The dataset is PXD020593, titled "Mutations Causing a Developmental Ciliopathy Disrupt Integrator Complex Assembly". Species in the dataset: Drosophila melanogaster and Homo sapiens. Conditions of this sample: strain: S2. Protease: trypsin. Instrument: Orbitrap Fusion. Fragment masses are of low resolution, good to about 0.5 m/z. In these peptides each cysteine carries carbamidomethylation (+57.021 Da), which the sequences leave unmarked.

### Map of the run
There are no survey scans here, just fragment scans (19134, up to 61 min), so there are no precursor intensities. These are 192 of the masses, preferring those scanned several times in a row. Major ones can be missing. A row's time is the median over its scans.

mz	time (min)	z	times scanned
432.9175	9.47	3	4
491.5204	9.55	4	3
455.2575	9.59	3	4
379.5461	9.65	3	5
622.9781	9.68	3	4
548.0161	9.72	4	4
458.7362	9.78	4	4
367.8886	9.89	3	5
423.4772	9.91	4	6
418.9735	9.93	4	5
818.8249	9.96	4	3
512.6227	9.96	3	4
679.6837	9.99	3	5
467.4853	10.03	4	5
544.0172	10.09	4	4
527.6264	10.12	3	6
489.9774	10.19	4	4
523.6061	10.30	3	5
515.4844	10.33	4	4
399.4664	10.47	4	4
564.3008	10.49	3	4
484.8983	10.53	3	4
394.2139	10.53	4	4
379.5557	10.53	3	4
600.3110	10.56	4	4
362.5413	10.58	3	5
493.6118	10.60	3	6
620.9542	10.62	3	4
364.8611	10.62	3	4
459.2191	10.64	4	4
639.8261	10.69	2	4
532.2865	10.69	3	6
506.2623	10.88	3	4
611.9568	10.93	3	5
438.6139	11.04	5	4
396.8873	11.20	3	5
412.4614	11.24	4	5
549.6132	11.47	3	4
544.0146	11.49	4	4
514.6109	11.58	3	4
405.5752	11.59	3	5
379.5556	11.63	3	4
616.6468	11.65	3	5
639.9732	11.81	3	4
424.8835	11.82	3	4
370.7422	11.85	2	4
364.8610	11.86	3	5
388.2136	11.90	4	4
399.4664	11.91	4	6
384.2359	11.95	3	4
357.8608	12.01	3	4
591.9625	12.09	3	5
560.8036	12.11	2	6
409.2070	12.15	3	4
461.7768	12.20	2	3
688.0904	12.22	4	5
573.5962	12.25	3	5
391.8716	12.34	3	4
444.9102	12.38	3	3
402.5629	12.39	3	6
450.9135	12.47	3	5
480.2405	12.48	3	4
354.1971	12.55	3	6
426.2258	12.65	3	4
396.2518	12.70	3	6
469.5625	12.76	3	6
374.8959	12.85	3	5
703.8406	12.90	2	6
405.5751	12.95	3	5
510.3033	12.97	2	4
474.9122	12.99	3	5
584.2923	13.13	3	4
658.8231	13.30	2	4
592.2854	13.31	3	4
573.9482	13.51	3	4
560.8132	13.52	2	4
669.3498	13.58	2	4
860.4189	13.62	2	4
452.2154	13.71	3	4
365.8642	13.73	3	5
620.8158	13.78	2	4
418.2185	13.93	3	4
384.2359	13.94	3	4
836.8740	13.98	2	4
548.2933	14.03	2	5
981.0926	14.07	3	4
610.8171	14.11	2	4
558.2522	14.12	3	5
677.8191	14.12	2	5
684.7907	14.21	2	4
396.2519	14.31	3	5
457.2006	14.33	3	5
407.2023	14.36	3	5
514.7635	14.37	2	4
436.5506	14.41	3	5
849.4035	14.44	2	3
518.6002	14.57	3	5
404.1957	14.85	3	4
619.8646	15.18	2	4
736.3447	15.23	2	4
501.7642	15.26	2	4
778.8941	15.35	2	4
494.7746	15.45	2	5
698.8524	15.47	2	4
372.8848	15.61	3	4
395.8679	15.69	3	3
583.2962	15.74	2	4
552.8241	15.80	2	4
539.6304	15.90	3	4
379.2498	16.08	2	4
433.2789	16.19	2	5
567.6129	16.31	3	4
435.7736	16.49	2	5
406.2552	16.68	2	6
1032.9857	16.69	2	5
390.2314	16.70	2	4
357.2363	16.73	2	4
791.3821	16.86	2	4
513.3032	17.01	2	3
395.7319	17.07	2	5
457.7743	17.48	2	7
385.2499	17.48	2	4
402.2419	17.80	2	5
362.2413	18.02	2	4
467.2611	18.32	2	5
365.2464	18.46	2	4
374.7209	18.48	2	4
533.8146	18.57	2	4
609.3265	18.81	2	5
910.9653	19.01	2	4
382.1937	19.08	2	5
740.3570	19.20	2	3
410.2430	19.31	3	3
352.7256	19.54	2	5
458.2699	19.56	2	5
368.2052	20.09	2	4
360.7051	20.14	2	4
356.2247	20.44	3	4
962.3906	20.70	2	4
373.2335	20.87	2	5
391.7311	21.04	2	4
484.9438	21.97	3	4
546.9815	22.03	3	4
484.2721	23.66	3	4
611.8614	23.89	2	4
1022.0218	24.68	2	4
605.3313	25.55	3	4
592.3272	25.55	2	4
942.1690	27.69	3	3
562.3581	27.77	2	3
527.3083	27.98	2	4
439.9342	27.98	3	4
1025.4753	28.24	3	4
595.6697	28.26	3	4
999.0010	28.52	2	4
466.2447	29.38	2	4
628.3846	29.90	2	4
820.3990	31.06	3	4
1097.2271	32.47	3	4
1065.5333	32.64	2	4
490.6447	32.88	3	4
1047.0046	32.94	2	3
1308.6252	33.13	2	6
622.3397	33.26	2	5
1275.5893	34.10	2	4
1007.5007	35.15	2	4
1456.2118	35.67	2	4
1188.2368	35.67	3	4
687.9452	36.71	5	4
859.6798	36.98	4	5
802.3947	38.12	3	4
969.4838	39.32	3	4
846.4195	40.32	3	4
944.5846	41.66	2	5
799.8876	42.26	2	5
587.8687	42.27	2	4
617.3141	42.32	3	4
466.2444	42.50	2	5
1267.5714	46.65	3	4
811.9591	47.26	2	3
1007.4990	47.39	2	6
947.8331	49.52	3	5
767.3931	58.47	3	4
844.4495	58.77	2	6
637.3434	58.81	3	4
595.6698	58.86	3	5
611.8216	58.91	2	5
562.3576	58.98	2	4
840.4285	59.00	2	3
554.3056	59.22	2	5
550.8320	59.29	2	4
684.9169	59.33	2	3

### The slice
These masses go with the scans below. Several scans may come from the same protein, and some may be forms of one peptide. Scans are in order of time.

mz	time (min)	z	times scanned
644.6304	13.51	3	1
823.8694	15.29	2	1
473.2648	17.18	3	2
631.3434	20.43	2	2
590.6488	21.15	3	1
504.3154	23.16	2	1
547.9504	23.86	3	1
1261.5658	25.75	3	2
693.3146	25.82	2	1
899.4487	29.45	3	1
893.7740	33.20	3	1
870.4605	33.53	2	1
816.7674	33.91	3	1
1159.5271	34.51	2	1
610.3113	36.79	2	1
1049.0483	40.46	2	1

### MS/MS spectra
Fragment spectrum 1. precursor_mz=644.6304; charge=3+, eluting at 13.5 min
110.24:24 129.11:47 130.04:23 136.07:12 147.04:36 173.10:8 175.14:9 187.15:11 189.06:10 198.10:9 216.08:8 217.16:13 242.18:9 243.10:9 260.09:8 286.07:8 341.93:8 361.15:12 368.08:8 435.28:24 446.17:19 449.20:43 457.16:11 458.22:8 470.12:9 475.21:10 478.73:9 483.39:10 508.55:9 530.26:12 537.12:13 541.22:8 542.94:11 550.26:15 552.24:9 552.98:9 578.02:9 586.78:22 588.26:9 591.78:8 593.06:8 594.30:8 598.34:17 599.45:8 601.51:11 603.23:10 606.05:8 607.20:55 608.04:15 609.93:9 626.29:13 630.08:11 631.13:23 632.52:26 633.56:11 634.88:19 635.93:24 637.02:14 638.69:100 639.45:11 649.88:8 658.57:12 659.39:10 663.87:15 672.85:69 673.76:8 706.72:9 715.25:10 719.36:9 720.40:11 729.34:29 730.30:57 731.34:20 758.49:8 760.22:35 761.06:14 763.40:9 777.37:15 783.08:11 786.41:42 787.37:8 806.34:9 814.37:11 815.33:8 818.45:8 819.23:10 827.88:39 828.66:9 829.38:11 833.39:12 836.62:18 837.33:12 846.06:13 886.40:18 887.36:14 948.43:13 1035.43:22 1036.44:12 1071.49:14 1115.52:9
Plausible peptides:
1. ERSEEEHSDNMLNTIK (confidence 0.98)
Source protein: Transcription factor Adf-1 (Adf1, P05552)
Peak identities: 147.04 y1 | 260.09 y2 | 361.15 y3 | 475.21 y4 | 588.26 y5 | 719.36 y6 | 833.39 y7 | 948.43 y8 | 1035.43 y9 | 586.78 y10++ | 286.07 b2 | 187.15 b3++ | 631.13 b5 | 760.22 b6 | 550.26 b9++ | 607.20 b10++ | 672.85 b11++ | 729.34 b12++ | 786.41 b13++ | 129.11 y1-H2O | 827.88 b14-H2O++ | 449.20 b7++ or b11+++ | 638.69 precursor-H2O+++ | 761.06 b6 isotope | 1036.44 y9 isotope

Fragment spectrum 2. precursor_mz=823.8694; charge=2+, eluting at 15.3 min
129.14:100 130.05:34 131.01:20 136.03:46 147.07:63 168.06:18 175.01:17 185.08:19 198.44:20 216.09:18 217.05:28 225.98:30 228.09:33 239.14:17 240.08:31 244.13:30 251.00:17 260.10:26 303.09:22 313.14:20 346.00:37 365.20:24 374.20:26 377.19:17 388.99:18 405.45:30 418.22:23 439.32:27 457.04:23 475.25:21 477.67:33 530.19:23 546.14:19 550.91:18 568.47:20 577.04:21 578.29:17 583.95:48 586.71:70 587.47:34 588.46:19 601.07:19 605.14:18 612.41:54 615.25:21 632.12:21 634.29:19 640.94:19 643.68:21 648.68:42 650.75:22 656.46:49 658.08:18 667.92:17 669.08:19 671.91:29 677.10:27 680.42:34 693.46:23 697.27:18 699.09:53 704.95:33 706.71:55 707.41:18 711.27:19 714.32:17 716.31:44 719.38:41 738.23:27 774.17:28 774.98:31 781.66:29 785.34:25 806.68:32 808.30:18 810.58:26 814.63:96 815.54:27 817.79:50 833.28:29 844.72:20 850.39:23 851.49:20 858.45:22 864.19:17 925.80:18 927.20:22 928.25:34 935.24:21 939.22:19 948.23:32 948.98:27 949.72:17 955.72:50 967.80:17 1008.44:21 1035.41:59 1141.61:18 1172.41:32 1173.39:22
Relative to scan 1, this peptide measures about 285.15 Da lighter. Shared peaks include that scan's y1, y2, y6, y7, y8 and y9. Moved by the same mass: that scan's b5 to 346.00 (b3 here).
Plausible peptides:
1. SEEEHSDNMLNTIK (confidence 0.99)
Source protein: Transcription factor Adf-1 (Adf1, P05552)
Peak identities: 147.07 y1 | 260.10 y2 | 719.38 y6 | 833.28 y7 | 948.23 y8 | 1035.41 y9 | 217.05 b2 | 346.00 b3 | 612.41 b5 | 699.09 b6 | 928.25 b8 | 129.14 y1-H2O | 457.04 b4-H2O | 475.25 y4 or b4 | 586.71 y10++ or b10++ | 1172.41 y10 or b10 | 814.63 precursor-H2O++

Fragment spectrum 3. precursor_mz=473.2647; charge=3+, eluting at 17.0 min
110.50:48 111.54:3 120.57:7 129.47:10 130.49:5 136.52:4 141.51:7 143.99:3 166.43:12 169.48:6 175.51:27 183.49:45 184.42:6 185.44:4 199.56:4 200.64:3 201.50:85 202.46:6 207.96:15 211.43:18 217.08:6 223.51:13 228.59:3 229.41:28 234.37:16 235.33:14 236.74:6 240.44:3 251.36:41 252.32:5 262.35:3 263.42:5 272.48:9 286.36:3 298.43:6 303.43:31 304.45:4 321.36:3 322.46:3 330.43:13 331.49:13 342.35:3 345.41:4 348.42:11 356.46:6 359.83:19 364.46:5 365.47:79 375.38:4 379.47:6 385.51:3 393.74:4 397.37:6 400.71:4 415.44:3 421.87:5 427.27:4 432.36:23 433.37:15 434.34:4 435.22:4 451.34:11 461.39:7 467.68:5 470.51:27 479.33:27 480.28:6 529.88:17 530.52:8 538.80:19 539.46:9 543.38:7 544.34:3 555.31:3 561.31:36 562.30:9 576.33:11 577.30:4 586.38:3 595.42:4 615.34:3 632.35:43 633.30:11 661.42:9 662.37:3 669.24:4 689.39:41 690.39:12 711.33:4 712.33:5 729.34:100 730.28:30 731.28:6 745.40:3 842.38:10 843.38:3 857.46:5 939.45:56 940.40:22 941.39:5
Plausible peptides:
1. DLLHPLPAEEKR (confidence 0.99)
Source protein: 40S ribosomal protein S27 (RpS27, Q9VBU9)
Peak identities: 303.43 y2 | 432.36 y3 | 561.31 y4 | 632.35 y5 | 729.34 y6 | 365.47 y6++ | 842.38 y7 | 421.87 y7++ | 939.45 y8 | 470.51 y8++ | 538.80 y9++ | 359.83 y9+++ | 595.42 y10++ | 342.35 b3 | 479.33 b4 | 576.33 b5 | 689.39 b6 | 857.46 b8 | 529.88 y9-H2O++ | 451.34 a4 | 480.28 b4 isotope | 562.30 y4 isotope | 577.30 b5 isotope | 633.30 y5 isotope | 690.39 b6 isotope | 730.28 y6 isotope | 843.38 y7 isotope | 940.40 y8 isotope

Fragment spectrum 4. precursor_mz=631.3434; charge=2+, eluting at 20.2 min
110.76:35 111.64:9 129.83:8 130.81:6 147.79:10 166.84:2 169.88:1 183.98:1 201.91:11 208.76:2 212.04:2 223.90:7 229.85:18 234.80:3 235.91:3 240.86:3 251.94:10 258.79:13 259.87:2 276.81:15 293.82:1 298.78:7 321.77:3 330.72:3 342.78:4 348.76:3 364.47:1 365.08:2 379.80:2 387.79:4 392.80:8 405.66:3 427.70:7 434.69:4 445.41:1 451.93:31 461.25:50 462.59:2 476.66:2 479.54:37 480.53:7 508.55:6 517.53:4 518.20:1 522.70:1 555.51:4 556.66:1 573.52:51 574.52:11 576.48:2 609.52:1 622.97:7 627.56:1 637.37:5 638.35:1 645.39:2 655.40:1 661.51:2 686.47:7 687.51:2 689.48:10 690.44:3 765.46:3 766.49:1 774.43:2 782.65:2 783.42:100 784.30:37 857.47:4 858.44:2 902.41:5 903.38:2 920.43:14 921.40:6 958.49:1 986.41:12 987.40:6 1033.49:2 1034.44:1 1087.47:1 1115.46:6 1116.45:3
Relative to scan 3, this peptide measures about 156.10 Da lighter. Shared peaks include that scan's b4, b5, b6 and b8. Shifted by that mass, divided by the ion's charge: that scan's y6 to 573.52 (y5 here), y7 to 686.47 (y6 here), y8 to 783.42 (y7 here), y10++ to 517.53 (y9++ here).
Plausible peptides:
1. DLLHPLPAEEK (confidence 0.99)
Source protein: 40S ribosomal protein S27 (RpS27, Q9VBU9)
Peak identities: 573.52 y5 | 686.47 y6 | 783.42 y7 | 920.43 y8 | 1033.49 y9 | 517.53 y9++ | 479.54 b4 | 576.48 b5 | 689.48 b6 | 857.47 b8 | 986.41 b9 | 1115.46 b10 | 765.46 y7-H2O | 902.41 y8-H2O | 451.93 y8-H2O++ | 661.51 a6 | 480.53 b4 isotope | 574.52 y5 isotope | 687.51 y6 isotope | 690.44 b6 isotope | 784.30 y7 isotope | 858.44 b8 isotope | 903.38 y8-H2O isotope | 921.40 y8 isotope | 987.40 b9 isotope | 1034.44 y9 isotope | 1116.45 b10 isotope

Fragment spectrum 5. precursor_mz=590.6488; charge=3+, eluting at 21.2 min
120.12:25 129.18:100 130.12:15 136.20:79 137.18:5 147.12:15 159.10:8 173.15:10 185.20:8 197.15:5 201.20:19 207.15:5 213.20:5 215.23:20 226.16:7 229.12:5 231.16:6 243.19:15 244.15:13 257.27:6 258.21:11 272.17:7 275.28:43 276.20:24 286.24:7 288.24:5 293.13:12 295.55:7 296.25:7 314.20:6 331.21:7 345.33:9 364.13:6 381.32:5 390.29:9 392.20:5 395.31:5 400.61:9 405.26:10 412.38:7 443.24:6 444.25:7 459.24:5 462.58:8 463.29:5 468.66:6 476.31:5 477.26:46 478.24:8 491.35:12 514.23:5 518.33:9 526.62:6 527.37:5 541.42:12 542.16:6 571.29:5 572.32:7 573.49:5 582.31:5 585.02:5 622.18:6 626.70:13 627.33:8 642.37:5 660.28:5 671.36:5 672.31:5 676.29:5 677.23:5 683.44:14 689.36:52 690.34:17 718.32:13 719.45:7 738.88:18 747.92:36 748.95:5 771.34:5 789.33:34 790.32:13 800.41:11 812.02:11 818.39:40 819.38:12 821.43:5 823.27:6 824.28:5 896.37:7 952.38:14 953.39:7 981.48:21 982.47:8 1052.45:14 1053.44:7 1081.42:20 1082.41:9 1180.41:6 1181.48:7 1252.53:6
Plausible peptides:
1. FKEIAEAYEVLSDKK (confidence 0.99)
Source protein: DnaJ protein homolog 1 (DnaJ-1, Q24133)
Peak identities: 147.12 y1 | 275.28 y2 | 390.29 y3 | 477.26 y4 | 689.36 y6 | 345.33 y6++ | 818.39 y7 | 981.48 y8 | 491.35 y8++ | 1052.45 y9 | 1181.48 y10 | 1252.53 y11 | 626.70 y11++ | 683.44 y12++ | 747.92 y13++ | 812.02 y14++ | 405.26 b3 | 518.33 b4 | 718.32 b6 | 789.33 b7 | 395.31 b7++ | 952.38 b8 | 1081.42 b9 | 541.42 b9++ | 459.24 y4-H2O | 671.36 y6-H2O | 800.41 y7-H2O | 738.88 y13-H2O++ | 571.29 b5-H2O | 771.34 b7-H2O | 258.21 b2-H2O or y2-NH3 | 120.12 immonium F | 136.20 immonium Y | 478.24 y4 isotope | 690.34 y6 isotope | 719.45 b6 isotope | 790.32 b7 isotope | 819.38 y7 isotope | 953.39 b8 isotope | 982.47 y8 isotope | 1053.44 y9 isotope | 1082.41 b9 isotope

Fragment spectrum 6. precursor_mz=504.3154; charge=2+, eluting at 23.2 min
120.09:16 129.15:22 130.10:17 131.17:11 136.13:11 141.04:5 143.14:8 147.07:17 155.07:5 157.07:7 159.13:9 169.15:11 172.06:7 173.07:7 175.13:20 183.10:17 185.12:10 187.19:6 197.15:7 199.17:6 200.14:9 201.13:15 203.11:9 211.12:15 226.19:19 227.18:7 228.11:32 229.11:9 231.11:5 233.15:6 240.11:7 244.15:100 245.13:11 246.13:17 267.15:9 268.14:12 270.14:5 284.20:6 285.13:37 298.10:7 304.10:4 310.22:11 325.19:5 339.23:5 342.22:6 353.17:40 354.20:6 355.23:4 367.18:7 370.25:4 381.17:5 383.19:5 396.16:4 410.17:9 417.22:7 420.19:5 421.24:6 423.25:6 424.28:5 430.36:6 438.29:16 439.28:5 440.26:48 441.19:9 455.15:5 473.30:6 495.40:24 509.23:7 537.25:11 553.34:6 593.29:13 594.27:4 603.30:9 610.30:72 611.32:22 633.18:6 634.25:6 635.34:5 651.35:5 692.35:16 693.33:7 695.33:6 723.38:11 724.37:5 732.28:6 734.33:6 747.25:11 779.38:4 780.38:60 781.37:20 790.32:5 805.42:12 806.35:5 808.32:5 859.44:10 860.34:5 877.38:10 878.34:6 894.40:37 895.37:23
Plausible peptides:
1. INGLGLPVPK (confidence 0.99)
Source protein: DnaJ protein homolog 1 (DnaJ-1, Q24133)
Peak identities: 147.07 y1 | 244.15 y2 | 440.26 y4 | 553.34 y5 | 610.30 y6 | 723.38 y7 | 780.38 y8 | 894.40 y9 | 228.11 b2 | 285.13 b3 | 455.15 b5 | 129.15 y1-H2O | 226.19 y2-H2O | 325.19 y3-H2O | 423.25 y4-NH3 | 593.29 y6-NH3 | 211.12 b2-NH3 | 267.15 b3-H2O | 268.14 b3-NH3 | 381.17 b4-NH3 | 438.29 b5-NH3 | 200.14 a2 | 370.25 a4 | 495.40 precursor-H2O++ | 439.28 b5-NH3 isotope | 441.19 y4 isotope | 594.27 y6-NH3 isotope | 611.32 y6 isotope | 724.37 y7 isotope | 781.37 y8 isotope | 895.37 y9 isotope

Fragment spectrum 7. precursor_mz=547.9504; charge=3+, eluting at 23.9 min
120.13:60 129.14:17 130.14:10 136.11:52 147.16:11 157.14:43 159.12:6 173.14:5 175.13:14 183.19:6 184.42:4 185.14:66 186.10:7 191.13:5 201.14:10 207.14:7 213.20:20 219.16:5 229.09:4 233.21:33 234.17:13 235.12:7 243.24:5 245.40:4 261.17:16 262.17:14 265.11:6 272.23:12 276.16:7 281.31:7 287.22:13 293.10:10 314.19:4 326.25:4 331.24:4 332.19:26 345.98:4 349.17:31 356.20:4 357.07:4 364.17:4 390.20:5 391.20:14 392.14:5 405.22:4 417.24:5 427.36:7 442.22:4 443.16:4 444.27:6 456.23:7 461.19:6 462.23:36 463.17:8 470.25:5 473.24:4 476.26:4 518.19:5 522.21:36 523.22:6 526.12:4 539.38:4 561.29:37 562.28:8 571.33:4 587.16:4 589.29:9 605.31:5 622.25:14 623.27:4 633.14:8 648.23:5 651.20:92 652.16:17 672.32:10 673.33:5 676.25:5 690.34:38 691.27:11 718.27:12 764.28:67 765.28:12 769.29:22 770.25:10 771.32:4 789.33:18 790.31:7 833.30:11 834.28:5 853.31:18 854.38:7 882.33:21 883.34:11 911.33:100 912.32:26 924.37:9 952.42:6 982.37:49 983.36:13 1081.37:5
Relative to scan 5, this peptide measures about 128.10 Da lighter. Shared peaks include scan 5's b3, b6, b7, b8 and y1. Moved by the same mass, divided by the ion's charge: that scan's y4 to 349.17 (y3 here), y6 to 561.29 (y5 here), y7 to 690.34 (y6 here), y8 to 853.31 (y7 here), y8++ to 427.36 (y7++ here).
Plausible peptides:
1. FKEIAEAYEVLSDK (confidence 0.99)
Source protein: DnaJ protein homolog 1 (DnaJ-1, Q24133)
Peak identities: 147.16 y1 | 349.17 y3 | 175.13 y3++ | 462.23 y4 | 561.29 y5 | 690.34 y6 | 853.31 y7 | 427.36 y7++ | 924.37 y8 | 276.16 b2 | 405.22 b3 | 589.29 b5 | 718.27 b6 | 789.33 b7 | 952.42 b8 | 129.14 y1-H2O | 332.19 y3-NH3 | 444.27 y4-H2O | 672.32 y6-H2O | 571.33 b5-H2O | 120.13 immonium F | 136.11 immonium Y | 463.17 y4 isotope | 562.28 y5 isotope | 691.27 y6 isotope | 790.31 b7 isotope | 854.38 y7 isotope

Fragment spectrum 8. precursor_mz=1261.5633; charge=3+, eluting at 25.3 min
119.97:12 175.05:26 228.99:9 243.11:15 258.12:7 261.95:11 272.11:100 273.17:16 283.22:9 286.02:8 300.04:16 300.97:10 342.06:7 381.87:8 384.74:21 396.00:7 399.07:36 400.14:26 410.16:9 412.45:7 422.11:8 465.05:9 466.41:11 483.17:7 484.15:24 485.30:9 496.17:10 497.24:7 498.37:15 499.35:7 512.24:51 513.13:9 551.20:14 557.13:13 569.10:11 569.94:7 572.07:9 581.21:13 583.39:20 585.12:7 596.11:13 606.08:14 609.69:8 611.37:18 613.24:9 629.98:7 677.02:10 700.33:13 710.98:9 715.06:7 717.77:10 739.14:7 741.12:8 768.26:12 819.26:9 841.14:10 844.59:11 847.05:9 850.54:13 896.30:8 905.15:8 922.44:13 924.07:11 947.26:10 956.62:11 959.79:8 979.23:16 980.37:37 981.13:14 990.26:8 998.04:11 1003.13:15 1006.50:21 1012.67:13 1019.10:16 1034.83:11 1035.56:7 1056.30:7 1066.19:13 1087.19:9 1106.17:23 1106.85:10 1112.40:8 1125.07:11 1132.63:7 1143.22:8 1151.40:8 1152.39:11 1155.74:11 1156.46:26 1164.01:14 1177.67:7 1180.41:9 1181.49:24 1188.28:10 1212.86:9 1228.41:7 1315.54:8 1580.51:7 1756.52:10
Plausible peptides:
1. DIFDNYGEDGLKGGQPGPDGGGQPGAYTYQFHGDPR (confidence 0.90)
Source protein: DnaJ protein homolog 1 (DnaJ-1, Q24133)
Peak identities: 175.05 y1 | 272.11 y2 | 581.21 y5 | 1151.40 y22++ | 1180.41 y23++ | 228.99 b2 | 768.26 b6 | 1756.52 b34++ | 1177.67 b24-H2O++ | 119.97 immonium F

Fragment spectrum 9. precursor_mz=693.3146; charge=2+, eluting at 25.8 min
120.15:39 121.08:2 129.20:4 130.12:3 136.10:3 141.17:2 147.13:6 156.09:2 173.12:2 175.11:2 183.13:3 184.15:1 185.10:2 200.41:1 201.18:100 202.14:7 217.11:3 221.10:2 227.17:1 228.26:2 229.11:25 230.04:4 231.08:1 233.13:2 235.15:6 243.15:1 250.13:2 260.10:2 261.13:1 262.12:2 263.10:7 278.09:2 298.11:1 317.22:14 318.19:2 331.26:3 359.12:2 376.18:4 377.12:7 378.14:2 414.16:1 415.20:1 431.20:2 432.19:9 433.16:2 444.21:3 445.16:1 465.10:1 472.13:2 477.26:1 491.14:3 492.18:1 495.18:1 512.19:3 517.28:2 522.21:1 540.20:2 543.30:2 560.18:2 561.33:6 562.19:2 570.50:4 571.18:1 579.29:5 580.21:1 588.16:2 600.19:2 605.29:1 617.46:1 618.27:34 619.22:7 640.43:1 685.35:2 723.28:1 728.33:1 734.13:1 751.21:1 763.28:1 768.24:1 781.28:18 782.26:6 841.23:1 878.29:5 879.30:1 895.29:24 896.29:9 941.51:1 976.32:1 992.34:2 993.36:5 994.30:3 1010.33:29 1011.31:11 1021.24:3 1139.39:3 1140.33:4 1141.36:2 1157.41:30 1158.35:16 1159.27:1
Plausible peptides:
1. DIFDNYGEDGLK (confidence 0.99)
Source protein: DnaJ protein homolog 1 (DnaJ-1, Q24133)
Peak identities: 147.13 y1 | 317.22 y3 | 432.19 y4 | 561.33 y5 | 618.27 y6 | 781.28 y7 | 895.29 y8 | 1010.33 y9 | 1157.41 y10 | 579.29 y10++ | 229.11 b2 | 376.18 b3 | 491.14 b4 | 129.20 y1-H2O | 878.29 y8-NH3 | 993.36 y9-NH3 | 1139.39 y10-H2O | 201.18 a2 | 120.15 immonium F | 136.10 immonium Y | 433.16 y4 isotope | 562.19 y5 isotope | 619.22 y6 isotope | 782.26 y7 isotope | 879.30 y8-NH3 isotope | 896.29 y8 isotope | 994.30 y9-NH3 isotope | 1011.31 y9 isotope | 1158.35 y10 isotope

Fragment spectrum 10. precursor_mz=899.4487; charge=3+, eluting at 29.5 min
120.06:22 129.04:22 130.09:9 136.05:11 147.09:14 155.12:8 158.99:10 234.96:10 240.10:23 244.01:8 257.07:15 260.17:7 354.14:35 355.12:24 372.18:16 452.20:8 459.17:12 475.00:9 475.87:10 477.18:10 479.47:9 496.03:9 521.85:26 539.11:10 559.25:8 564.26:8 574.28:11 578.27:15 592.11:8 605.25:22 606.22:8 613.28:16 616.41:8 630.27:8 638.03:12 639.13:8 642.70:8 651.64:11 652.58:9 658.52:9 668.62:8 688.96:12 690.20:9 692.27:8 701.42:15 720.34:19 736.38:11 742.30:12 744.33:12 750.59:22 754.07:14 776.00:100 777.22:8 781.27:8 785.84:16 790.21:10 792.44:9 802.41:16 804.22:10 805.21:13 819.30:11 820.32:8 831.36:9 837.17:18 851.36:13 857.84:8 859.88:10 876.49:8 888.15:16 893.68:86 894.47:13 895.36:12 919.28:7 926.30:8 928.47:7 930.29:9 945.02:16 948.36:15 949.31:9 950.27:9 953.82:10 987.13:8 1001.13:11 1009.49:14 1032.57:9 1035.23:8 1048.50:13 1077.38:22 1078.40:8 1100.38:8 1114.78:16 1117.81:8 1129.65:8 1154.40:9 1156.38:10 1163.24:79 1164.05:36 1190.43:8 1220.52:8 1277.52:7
Plausible peptides:
1. QQDPPIEHDLFVSLEEVDKGCIK (confidence 0.99)
Source protein: DnaJ protein homolog 1 (DnaJ-1, Q24133)
Peak identities: 147.09 y1 | 260.17 y2 | 477.18 y4 | 605.25 y5 | 720.34 y6 | 819.30 y7 | 948.36 y8 | 1077.38 y9 | 1190.43 y10 | 1277.52 y11 | 688.96 y12++ | 876.49 y15++ | 945.02 y16++ | 1009.49 y17++ | 1114.78 y19++ | 1163.24 y20++ | 776.00 y20+++ | 1220.52 y21++ | 257.07 b2 | 372.18 b3 | 459.17 y4-H2O | 354.14 b3-H2O | 790.21 b7-H2O | 928.47 b8-NH3 | 129.04 y1-H2O or b2++ | 893.68 precursor-H2O+++ | 120.06 immonium F | 606.22 y5 isotope | 949.31 y8 isotope | 1078.40 y9 isotope

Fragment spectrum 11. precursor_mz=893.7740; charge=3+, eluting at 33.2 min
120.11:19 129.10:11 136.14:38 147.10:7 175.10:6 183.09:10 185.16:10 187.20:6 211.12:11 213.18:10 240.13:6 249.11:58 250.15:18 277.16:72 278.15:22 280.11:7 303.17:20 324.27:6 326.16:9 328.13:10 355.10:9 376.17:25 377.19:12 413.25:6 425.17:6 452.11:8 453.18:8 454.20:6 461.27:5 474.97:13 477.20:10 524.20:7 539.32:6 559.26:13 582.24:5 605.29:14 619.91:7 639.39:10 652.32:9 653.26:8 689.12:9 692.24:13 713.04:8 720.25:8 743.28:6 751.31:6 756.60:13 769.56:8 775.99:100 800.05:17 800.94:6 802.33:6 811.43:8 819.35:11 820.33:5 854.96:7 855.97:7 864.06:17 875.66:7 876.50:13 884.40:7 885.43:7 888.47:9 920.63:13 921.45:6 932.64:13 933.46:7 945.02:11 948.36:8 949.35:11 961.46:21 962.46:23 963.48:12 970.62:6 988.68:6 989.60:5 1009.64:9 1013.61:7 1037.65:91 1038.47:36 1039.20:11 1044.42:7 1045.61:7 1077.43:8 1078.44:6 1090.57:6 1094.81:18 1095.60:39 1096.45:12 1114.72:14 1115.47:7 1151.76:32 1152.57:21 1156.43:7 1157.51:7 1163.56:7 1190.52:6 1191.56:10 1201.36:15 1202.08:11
Against scan 10, the neutral mass is about 17.02 Da lighter. Recurring here: that scan's y9, y10, y12++, y15++, y16++, y17++, y19++ and y20+++. Shifted by that mass: scan 10's b2 to 240.13, b3 to 355.10.
Plausible peptides:
1. [Gln->pyro-Glu]-QQDPPIEHDLFVSLEEVDKGCIK (confidence 0.99)
Source protein: DnaJ protein homolog 1 (DnaJ-1, Q24133)
Peak identities: 147.10 y1 | 477.20 y4 | 605.29 y5 | 303.17 y5++ | 720.25 y6 | 819.35 y7 | 948.36 y8 | 474.97 y8++ | 1077.43 y9 | 539.32 y9++ | 1190.52 y10 | 639.39 y11++ | 689.12 y12++ | 876.50 y15++ | 945.02 y16++ | 1009.64 y17++ | 1114.72 y19++ | 775.99 y20+++ | 240.13 b2 | 355.10 b3 | 452.11 b4 | 1156.43 b10 | 652.32 b11++ | 1037.65 b18++ | 129.10 y1-H2O | 120.11 immonium F | 820.33 y7 isotope | 1078.44 y9 isotope

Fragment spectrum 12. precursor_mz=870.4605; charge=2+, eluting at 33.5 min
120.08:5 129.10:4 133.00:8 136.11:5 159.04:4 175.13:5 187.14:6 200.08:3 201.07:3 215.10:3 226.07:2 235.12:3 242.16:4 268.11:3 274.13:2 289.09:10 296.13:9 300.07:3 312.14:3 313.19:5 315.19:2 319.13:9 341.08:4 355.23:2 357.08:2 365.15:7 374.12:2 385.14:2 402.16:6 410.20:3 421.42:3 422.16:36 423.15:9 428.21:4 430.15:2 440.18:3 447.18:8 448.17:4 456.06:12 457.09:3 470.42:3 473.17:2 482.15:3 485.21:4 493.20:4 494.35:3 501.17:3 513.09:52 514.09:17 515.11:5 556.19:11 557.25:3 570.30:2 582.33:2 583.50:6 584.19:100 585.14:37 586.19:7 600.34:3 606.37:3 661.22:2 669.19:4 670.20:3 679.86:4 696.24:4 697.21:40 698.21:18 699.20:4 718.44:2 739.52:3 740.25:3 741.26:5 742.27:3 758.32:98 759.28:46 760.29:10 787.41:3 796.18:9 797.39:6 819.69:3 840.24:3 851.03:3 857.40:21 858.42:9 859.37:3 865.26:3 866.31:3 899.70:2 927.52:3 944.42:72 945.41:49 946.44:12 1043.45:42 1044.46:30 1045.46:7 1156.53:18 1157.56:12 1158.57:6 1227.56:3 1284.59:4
Plausible peptides:
1. [Gln->pyro-Glu]-QALCGALVSVPTLQGSR (confidence 0.99)
Source protein: DnaJ protein homolog 1 (DnaJ-1, Q24133)
Peak identities: 175.13 y1 | 319.13 y3 | 447.18 y4 | 661.22 y6 | 758.32 y7 | 857.40 y8 | 944.42 y9 | 1043.45 y10 | 1156.53 y11 | 1227.56 y12 | 1284.59 y13 | 296.13 b3 | 456.06 b4 | 513.09 b5 | 584.19 b6 | 697.21 b7 | 796.18 b8 | 430.15 y4-NH3 | 740.25 y7-H2O | 741.26 y7-NH3 | 865.26 b9-H2O | 268.11 a3 | 556.19 a6 | 669.19 a7 | 457.09 b4 isotope | 514.09 b5 isotope | 585.14 b6 isotope | 698.21 b7 isotope | 759.28 y7 isotope | 858.42 y8 isotope | 945.41 y9 isotope | 1044.46 y10 isotope | 1157.56 y11 isotope

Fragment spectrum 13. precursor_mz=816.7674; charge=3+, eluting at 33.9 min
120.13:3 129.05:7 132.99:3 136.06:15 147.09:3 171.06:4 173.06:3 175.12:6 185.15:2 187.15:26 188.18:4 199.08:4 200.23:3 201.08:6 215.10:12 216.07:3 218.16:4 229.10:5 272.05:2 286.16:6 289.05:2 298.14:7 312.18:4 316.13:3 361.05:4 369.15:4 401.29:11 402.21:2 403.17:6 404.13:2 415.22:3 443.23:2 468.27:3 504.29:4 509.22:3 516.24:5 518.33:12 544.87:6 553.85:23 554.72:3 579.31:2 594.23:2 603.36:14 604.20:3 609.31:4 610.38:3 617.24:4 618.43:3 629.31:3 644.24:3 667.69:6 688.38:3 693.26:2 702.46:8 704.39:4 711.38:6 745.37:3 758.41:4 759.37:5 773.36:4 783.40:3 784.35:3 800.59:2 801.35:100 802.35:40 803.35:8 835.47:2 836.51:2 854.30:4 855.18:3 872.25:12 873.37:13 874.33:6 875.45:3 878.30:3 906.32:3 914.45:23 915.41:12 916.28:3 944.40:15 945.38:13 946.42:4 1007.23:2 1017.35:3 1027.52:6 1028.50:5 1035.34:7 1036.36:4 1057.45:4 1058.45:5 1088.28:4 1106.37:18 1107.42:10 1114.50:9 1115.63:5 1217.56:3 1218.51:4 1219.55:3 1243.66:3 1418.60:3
Plausible peptides:
1. EATKVDEVYAVESLIPSSLLER (confidence 0.99)
Source protein: LD14127p (Polr1E, Q9VE94)
Peak identities: 175.12 y1 | 617.24 y5 | 704.39 y6 | 801.35 y7 | 401.29 y7++ | 914.45 y8 | 1027.52 y9 | 1114.50 y10 | 1243.66 y11 | 201.08 b2 | 644.24 b6 | 872.25 b8 | 1035.34 b9 | 518.33 b9++ | 1106.37 b10 | 553.85 b10++ | 603.36 b11++ | 667.69 b12++ | 873.37 b16++ | 854.30 b8-H2O | 1017.35 b9-H2O | 173.06 a2 | 136.06 immonium Y | 802.35 y7 isotope | 855.18 b8-H2O isotope | 915.41 y8 isotope | 1028.50 y9 isotope | 1036.36 b9 isotope | 1107.42 b10 isotope | 1115.63 y10 isotope

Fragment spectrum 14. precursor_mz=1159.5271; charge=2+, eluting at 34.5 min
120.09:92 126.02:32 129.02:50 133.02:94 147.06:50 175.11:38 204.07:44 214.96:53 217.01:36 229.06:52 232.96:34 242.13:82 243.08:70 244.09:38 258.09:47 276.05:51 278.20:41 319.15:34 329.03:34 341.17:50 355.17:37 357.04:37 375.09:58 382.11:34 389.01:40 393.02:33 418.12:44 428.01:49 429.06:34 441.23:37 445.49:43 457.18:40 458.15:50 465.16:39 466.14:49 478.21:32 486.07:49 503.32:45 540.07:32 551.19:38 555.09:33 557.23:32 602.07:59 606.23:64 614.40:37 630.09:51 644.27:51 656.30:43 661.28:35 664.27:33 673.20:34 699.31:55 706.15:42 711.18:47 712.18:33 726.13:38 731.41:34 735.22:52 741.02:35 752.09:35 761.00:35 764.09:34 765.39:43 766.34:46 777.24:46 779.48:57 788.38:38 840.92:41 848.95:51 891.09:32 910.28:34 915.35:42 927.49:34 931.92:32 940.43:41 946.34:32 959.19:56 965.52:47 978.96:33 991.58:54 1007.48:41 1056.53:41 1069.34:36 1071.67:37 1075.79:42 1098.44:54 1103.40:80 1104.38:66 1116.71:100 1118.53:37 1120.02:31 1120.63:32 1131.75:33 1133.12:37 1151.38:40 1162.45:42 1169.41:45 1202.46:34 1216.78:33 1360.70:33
Plausible peptides:
1. FQN[Deamidated]GSLLGDADFSMVESTVDGK (confidence 0.55)
Source protein: LD14127p (Polr1E, Q9VE94), if the peptide is right
Peak identities: 147.06 y1 | 204.07 y2 | 319.15 y3 | 418.12 y4 | 606.23 y6 | 735.22 y7 | 965.52 y9 | 779.48 y15++ | 276.05 b2

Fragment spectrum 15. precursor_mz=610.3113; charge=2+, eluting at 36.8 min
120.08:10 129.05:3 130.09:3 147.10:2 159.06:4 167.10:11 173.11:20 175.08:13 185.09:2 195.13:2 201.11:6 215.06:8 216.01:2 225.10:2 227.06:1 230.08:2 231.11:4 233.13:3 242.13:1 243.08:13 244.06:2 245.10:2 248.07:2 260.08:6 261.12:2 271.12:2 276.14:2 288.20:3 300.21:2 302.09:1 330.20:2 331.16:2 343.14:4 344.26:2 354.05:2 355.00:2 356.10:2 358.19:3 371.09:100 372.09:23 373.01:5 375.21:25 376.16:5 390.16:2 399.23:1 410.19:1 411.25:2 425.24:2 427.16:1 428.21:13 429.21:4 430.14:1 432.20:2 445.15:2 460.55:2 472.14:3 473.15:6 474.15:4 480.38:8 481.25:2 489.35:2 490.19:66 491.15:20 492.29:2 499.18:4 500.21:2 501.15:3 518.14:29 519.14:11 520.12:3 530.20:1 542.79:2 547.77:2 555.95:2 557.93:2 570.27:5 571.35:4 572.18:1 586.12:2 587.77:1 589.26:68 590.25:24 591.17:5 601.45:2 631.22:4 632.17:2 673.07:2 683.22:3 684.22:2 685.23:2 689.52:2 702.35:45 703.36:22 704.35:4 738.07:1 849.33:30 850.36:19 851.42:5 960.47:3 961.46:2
Plausible peptides:
1. [Gln->pyro-Glu]-QMQFLVDSIR (confidence 0.99)
Source protein: Transcription factor Adf-1 (Adf1, P05552)
Peak identities: 175.08 y1 | 288.20 y2 | 375.21 y3 | 490.19 y4 | 589.26 y5 | 702.35 y6 | 849.33 y7 | 489.35 y8++ | 243.08 b2 | 371.09 b3 | 518.14 b4 | 631.22 b5 | 358.19 y3-NH3 | 472.14 y4-H2O | 473.15 y4-NH3 | 685.23 y6-NH3 | 960.47 y8-NH3 | 501.15 b4-NH3 | 215.06 a2 | 120.08 immonium F | 372.09 b3 isotope | 376.16 y3 isotope | 491.15 y4 isotope | 519.14 b4 isotope | 590.25 y5 isotope | 632.17 b5 isotope | 703.36 y6 isotope | 850.36 y7 isotope | 961.46 y8-NH3 isotope

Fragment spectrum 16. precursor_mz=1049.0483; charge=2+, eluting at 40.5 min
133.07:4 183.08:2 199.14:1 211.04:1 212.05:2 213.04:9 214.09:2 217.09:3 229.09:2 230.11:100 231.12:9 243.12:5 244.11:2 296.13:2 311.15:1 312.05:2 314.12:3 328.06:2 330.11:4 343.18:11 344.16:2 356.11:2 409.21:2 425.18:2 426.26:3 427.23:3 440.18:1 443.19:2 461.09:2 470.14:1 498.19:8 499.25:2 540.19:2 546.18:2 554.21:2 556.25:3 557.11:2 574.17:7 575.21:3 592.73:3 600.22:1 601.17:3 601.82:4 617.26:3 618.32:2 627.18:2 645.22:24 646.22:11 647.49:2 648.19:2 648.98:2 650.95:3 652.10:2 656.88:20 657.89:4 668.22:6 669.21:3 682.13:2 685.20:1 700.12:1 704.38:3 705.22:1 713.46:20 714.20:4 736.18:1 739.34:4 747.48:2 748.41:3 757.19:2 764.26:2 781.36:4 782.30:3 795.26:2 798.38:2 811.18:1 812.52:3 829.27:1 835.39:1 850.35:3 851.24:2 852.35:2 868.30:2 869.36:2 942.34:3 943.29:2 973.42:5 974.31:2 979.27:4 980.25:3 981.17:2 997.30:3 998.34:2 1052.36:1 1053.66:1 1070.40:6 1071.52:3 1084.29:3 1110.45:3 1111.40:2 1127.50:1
Plausible peptides:
1. FPDTLAPSLQNQLSELLPN (confidence 0.99)
Source protein: DnaJ protein homolog 1 (DnaJ-1, Q24133)
Peak identities: 133.07 y1 | 230.11 y2 | 343.18 y3 | 574.17 b5 | 645.22 b6 | 942.34 b9 | 1070.40 b10 | 213.04 y2-NH3 | 443.19 b4-H2O | 556.25 b5-H2O | 627.18 b6-H2O | 217.09 a2 | 617.26 a6 | 575.21 b5 isotope | 646.22 b6 isotope | 1071.52 b10 isotope

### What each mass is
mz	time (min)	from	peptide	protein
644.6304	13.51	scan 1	ERSEEEHSDNMLNTIK	Adf1
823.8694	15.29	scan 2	SEEEHSDNMLNTIK	Adf1
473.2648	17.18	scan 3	DLLHPLPAEEKR	RpS27
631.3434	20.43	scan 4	DLLHPLPAEEK	RpS27
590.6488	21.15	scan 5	FKEIAEAYEVLSDKK	DnaJ-1
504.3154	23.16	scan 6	INGLGLPVPK	DnaJ-1
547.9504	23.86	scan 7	FKEIAEAYEVLSDK	DnaJ-1
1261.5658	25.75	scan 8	DIFDNYGEDGLKGGQPGPDGGGQPGAYTYQFHGDPR	DnaJ-1
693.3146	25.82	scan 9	DIFDNYGEDGLK	DnaJ-1
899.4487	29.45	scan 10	QQDPPIEHDLFVSLEEVDKGCIK	DnaJ-1
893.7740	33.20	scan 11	[Gln->pyro-Glu]-QQDPPIEHDLFVSLEEVDKGCIK	DnaJ-1
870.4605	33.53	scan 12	[Gln->pyro-Glu]-QALCGALVSVPTLQGSR	DnaJ-1
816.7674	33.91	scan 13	EATKVDEVYAVESLIPSSLLER	Polr1E
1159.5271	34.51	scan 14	FQN[Deamidated]GSLLGDADFSMVESTVDGK (uncertain)	Polr1E, if the peptide is right
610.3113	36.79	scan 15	[Gln->pyro-Glu]-QMQFLVDSIR	Adf1
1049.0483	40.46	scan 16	FPDTLAPSLQNQLSELLPN	DnaJ-1

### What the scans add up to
- Scans 1, 2 and 15: 3 peptides of Transcription factor Adf-1 (Adf1, P05552). These scans cover residues 95-104 and 191-206 of its 262 residues.
- Scans 3 and 4: 2 peptides of 40S ribosomal protein S27 (RpS27, Q9VBU9). These scans cover residues 6-17 of its 84 residues.
- Scans 5, 6, 7, 8, 9, 10, 11, 12 and 16: 8 peptides of DnaJ protein homolog 1 (DnaJ-1, Q24133). These scans cover residues 45-59, 62-97, 154-176, 257-273, 291-300 and 316-334 of its 334 residues.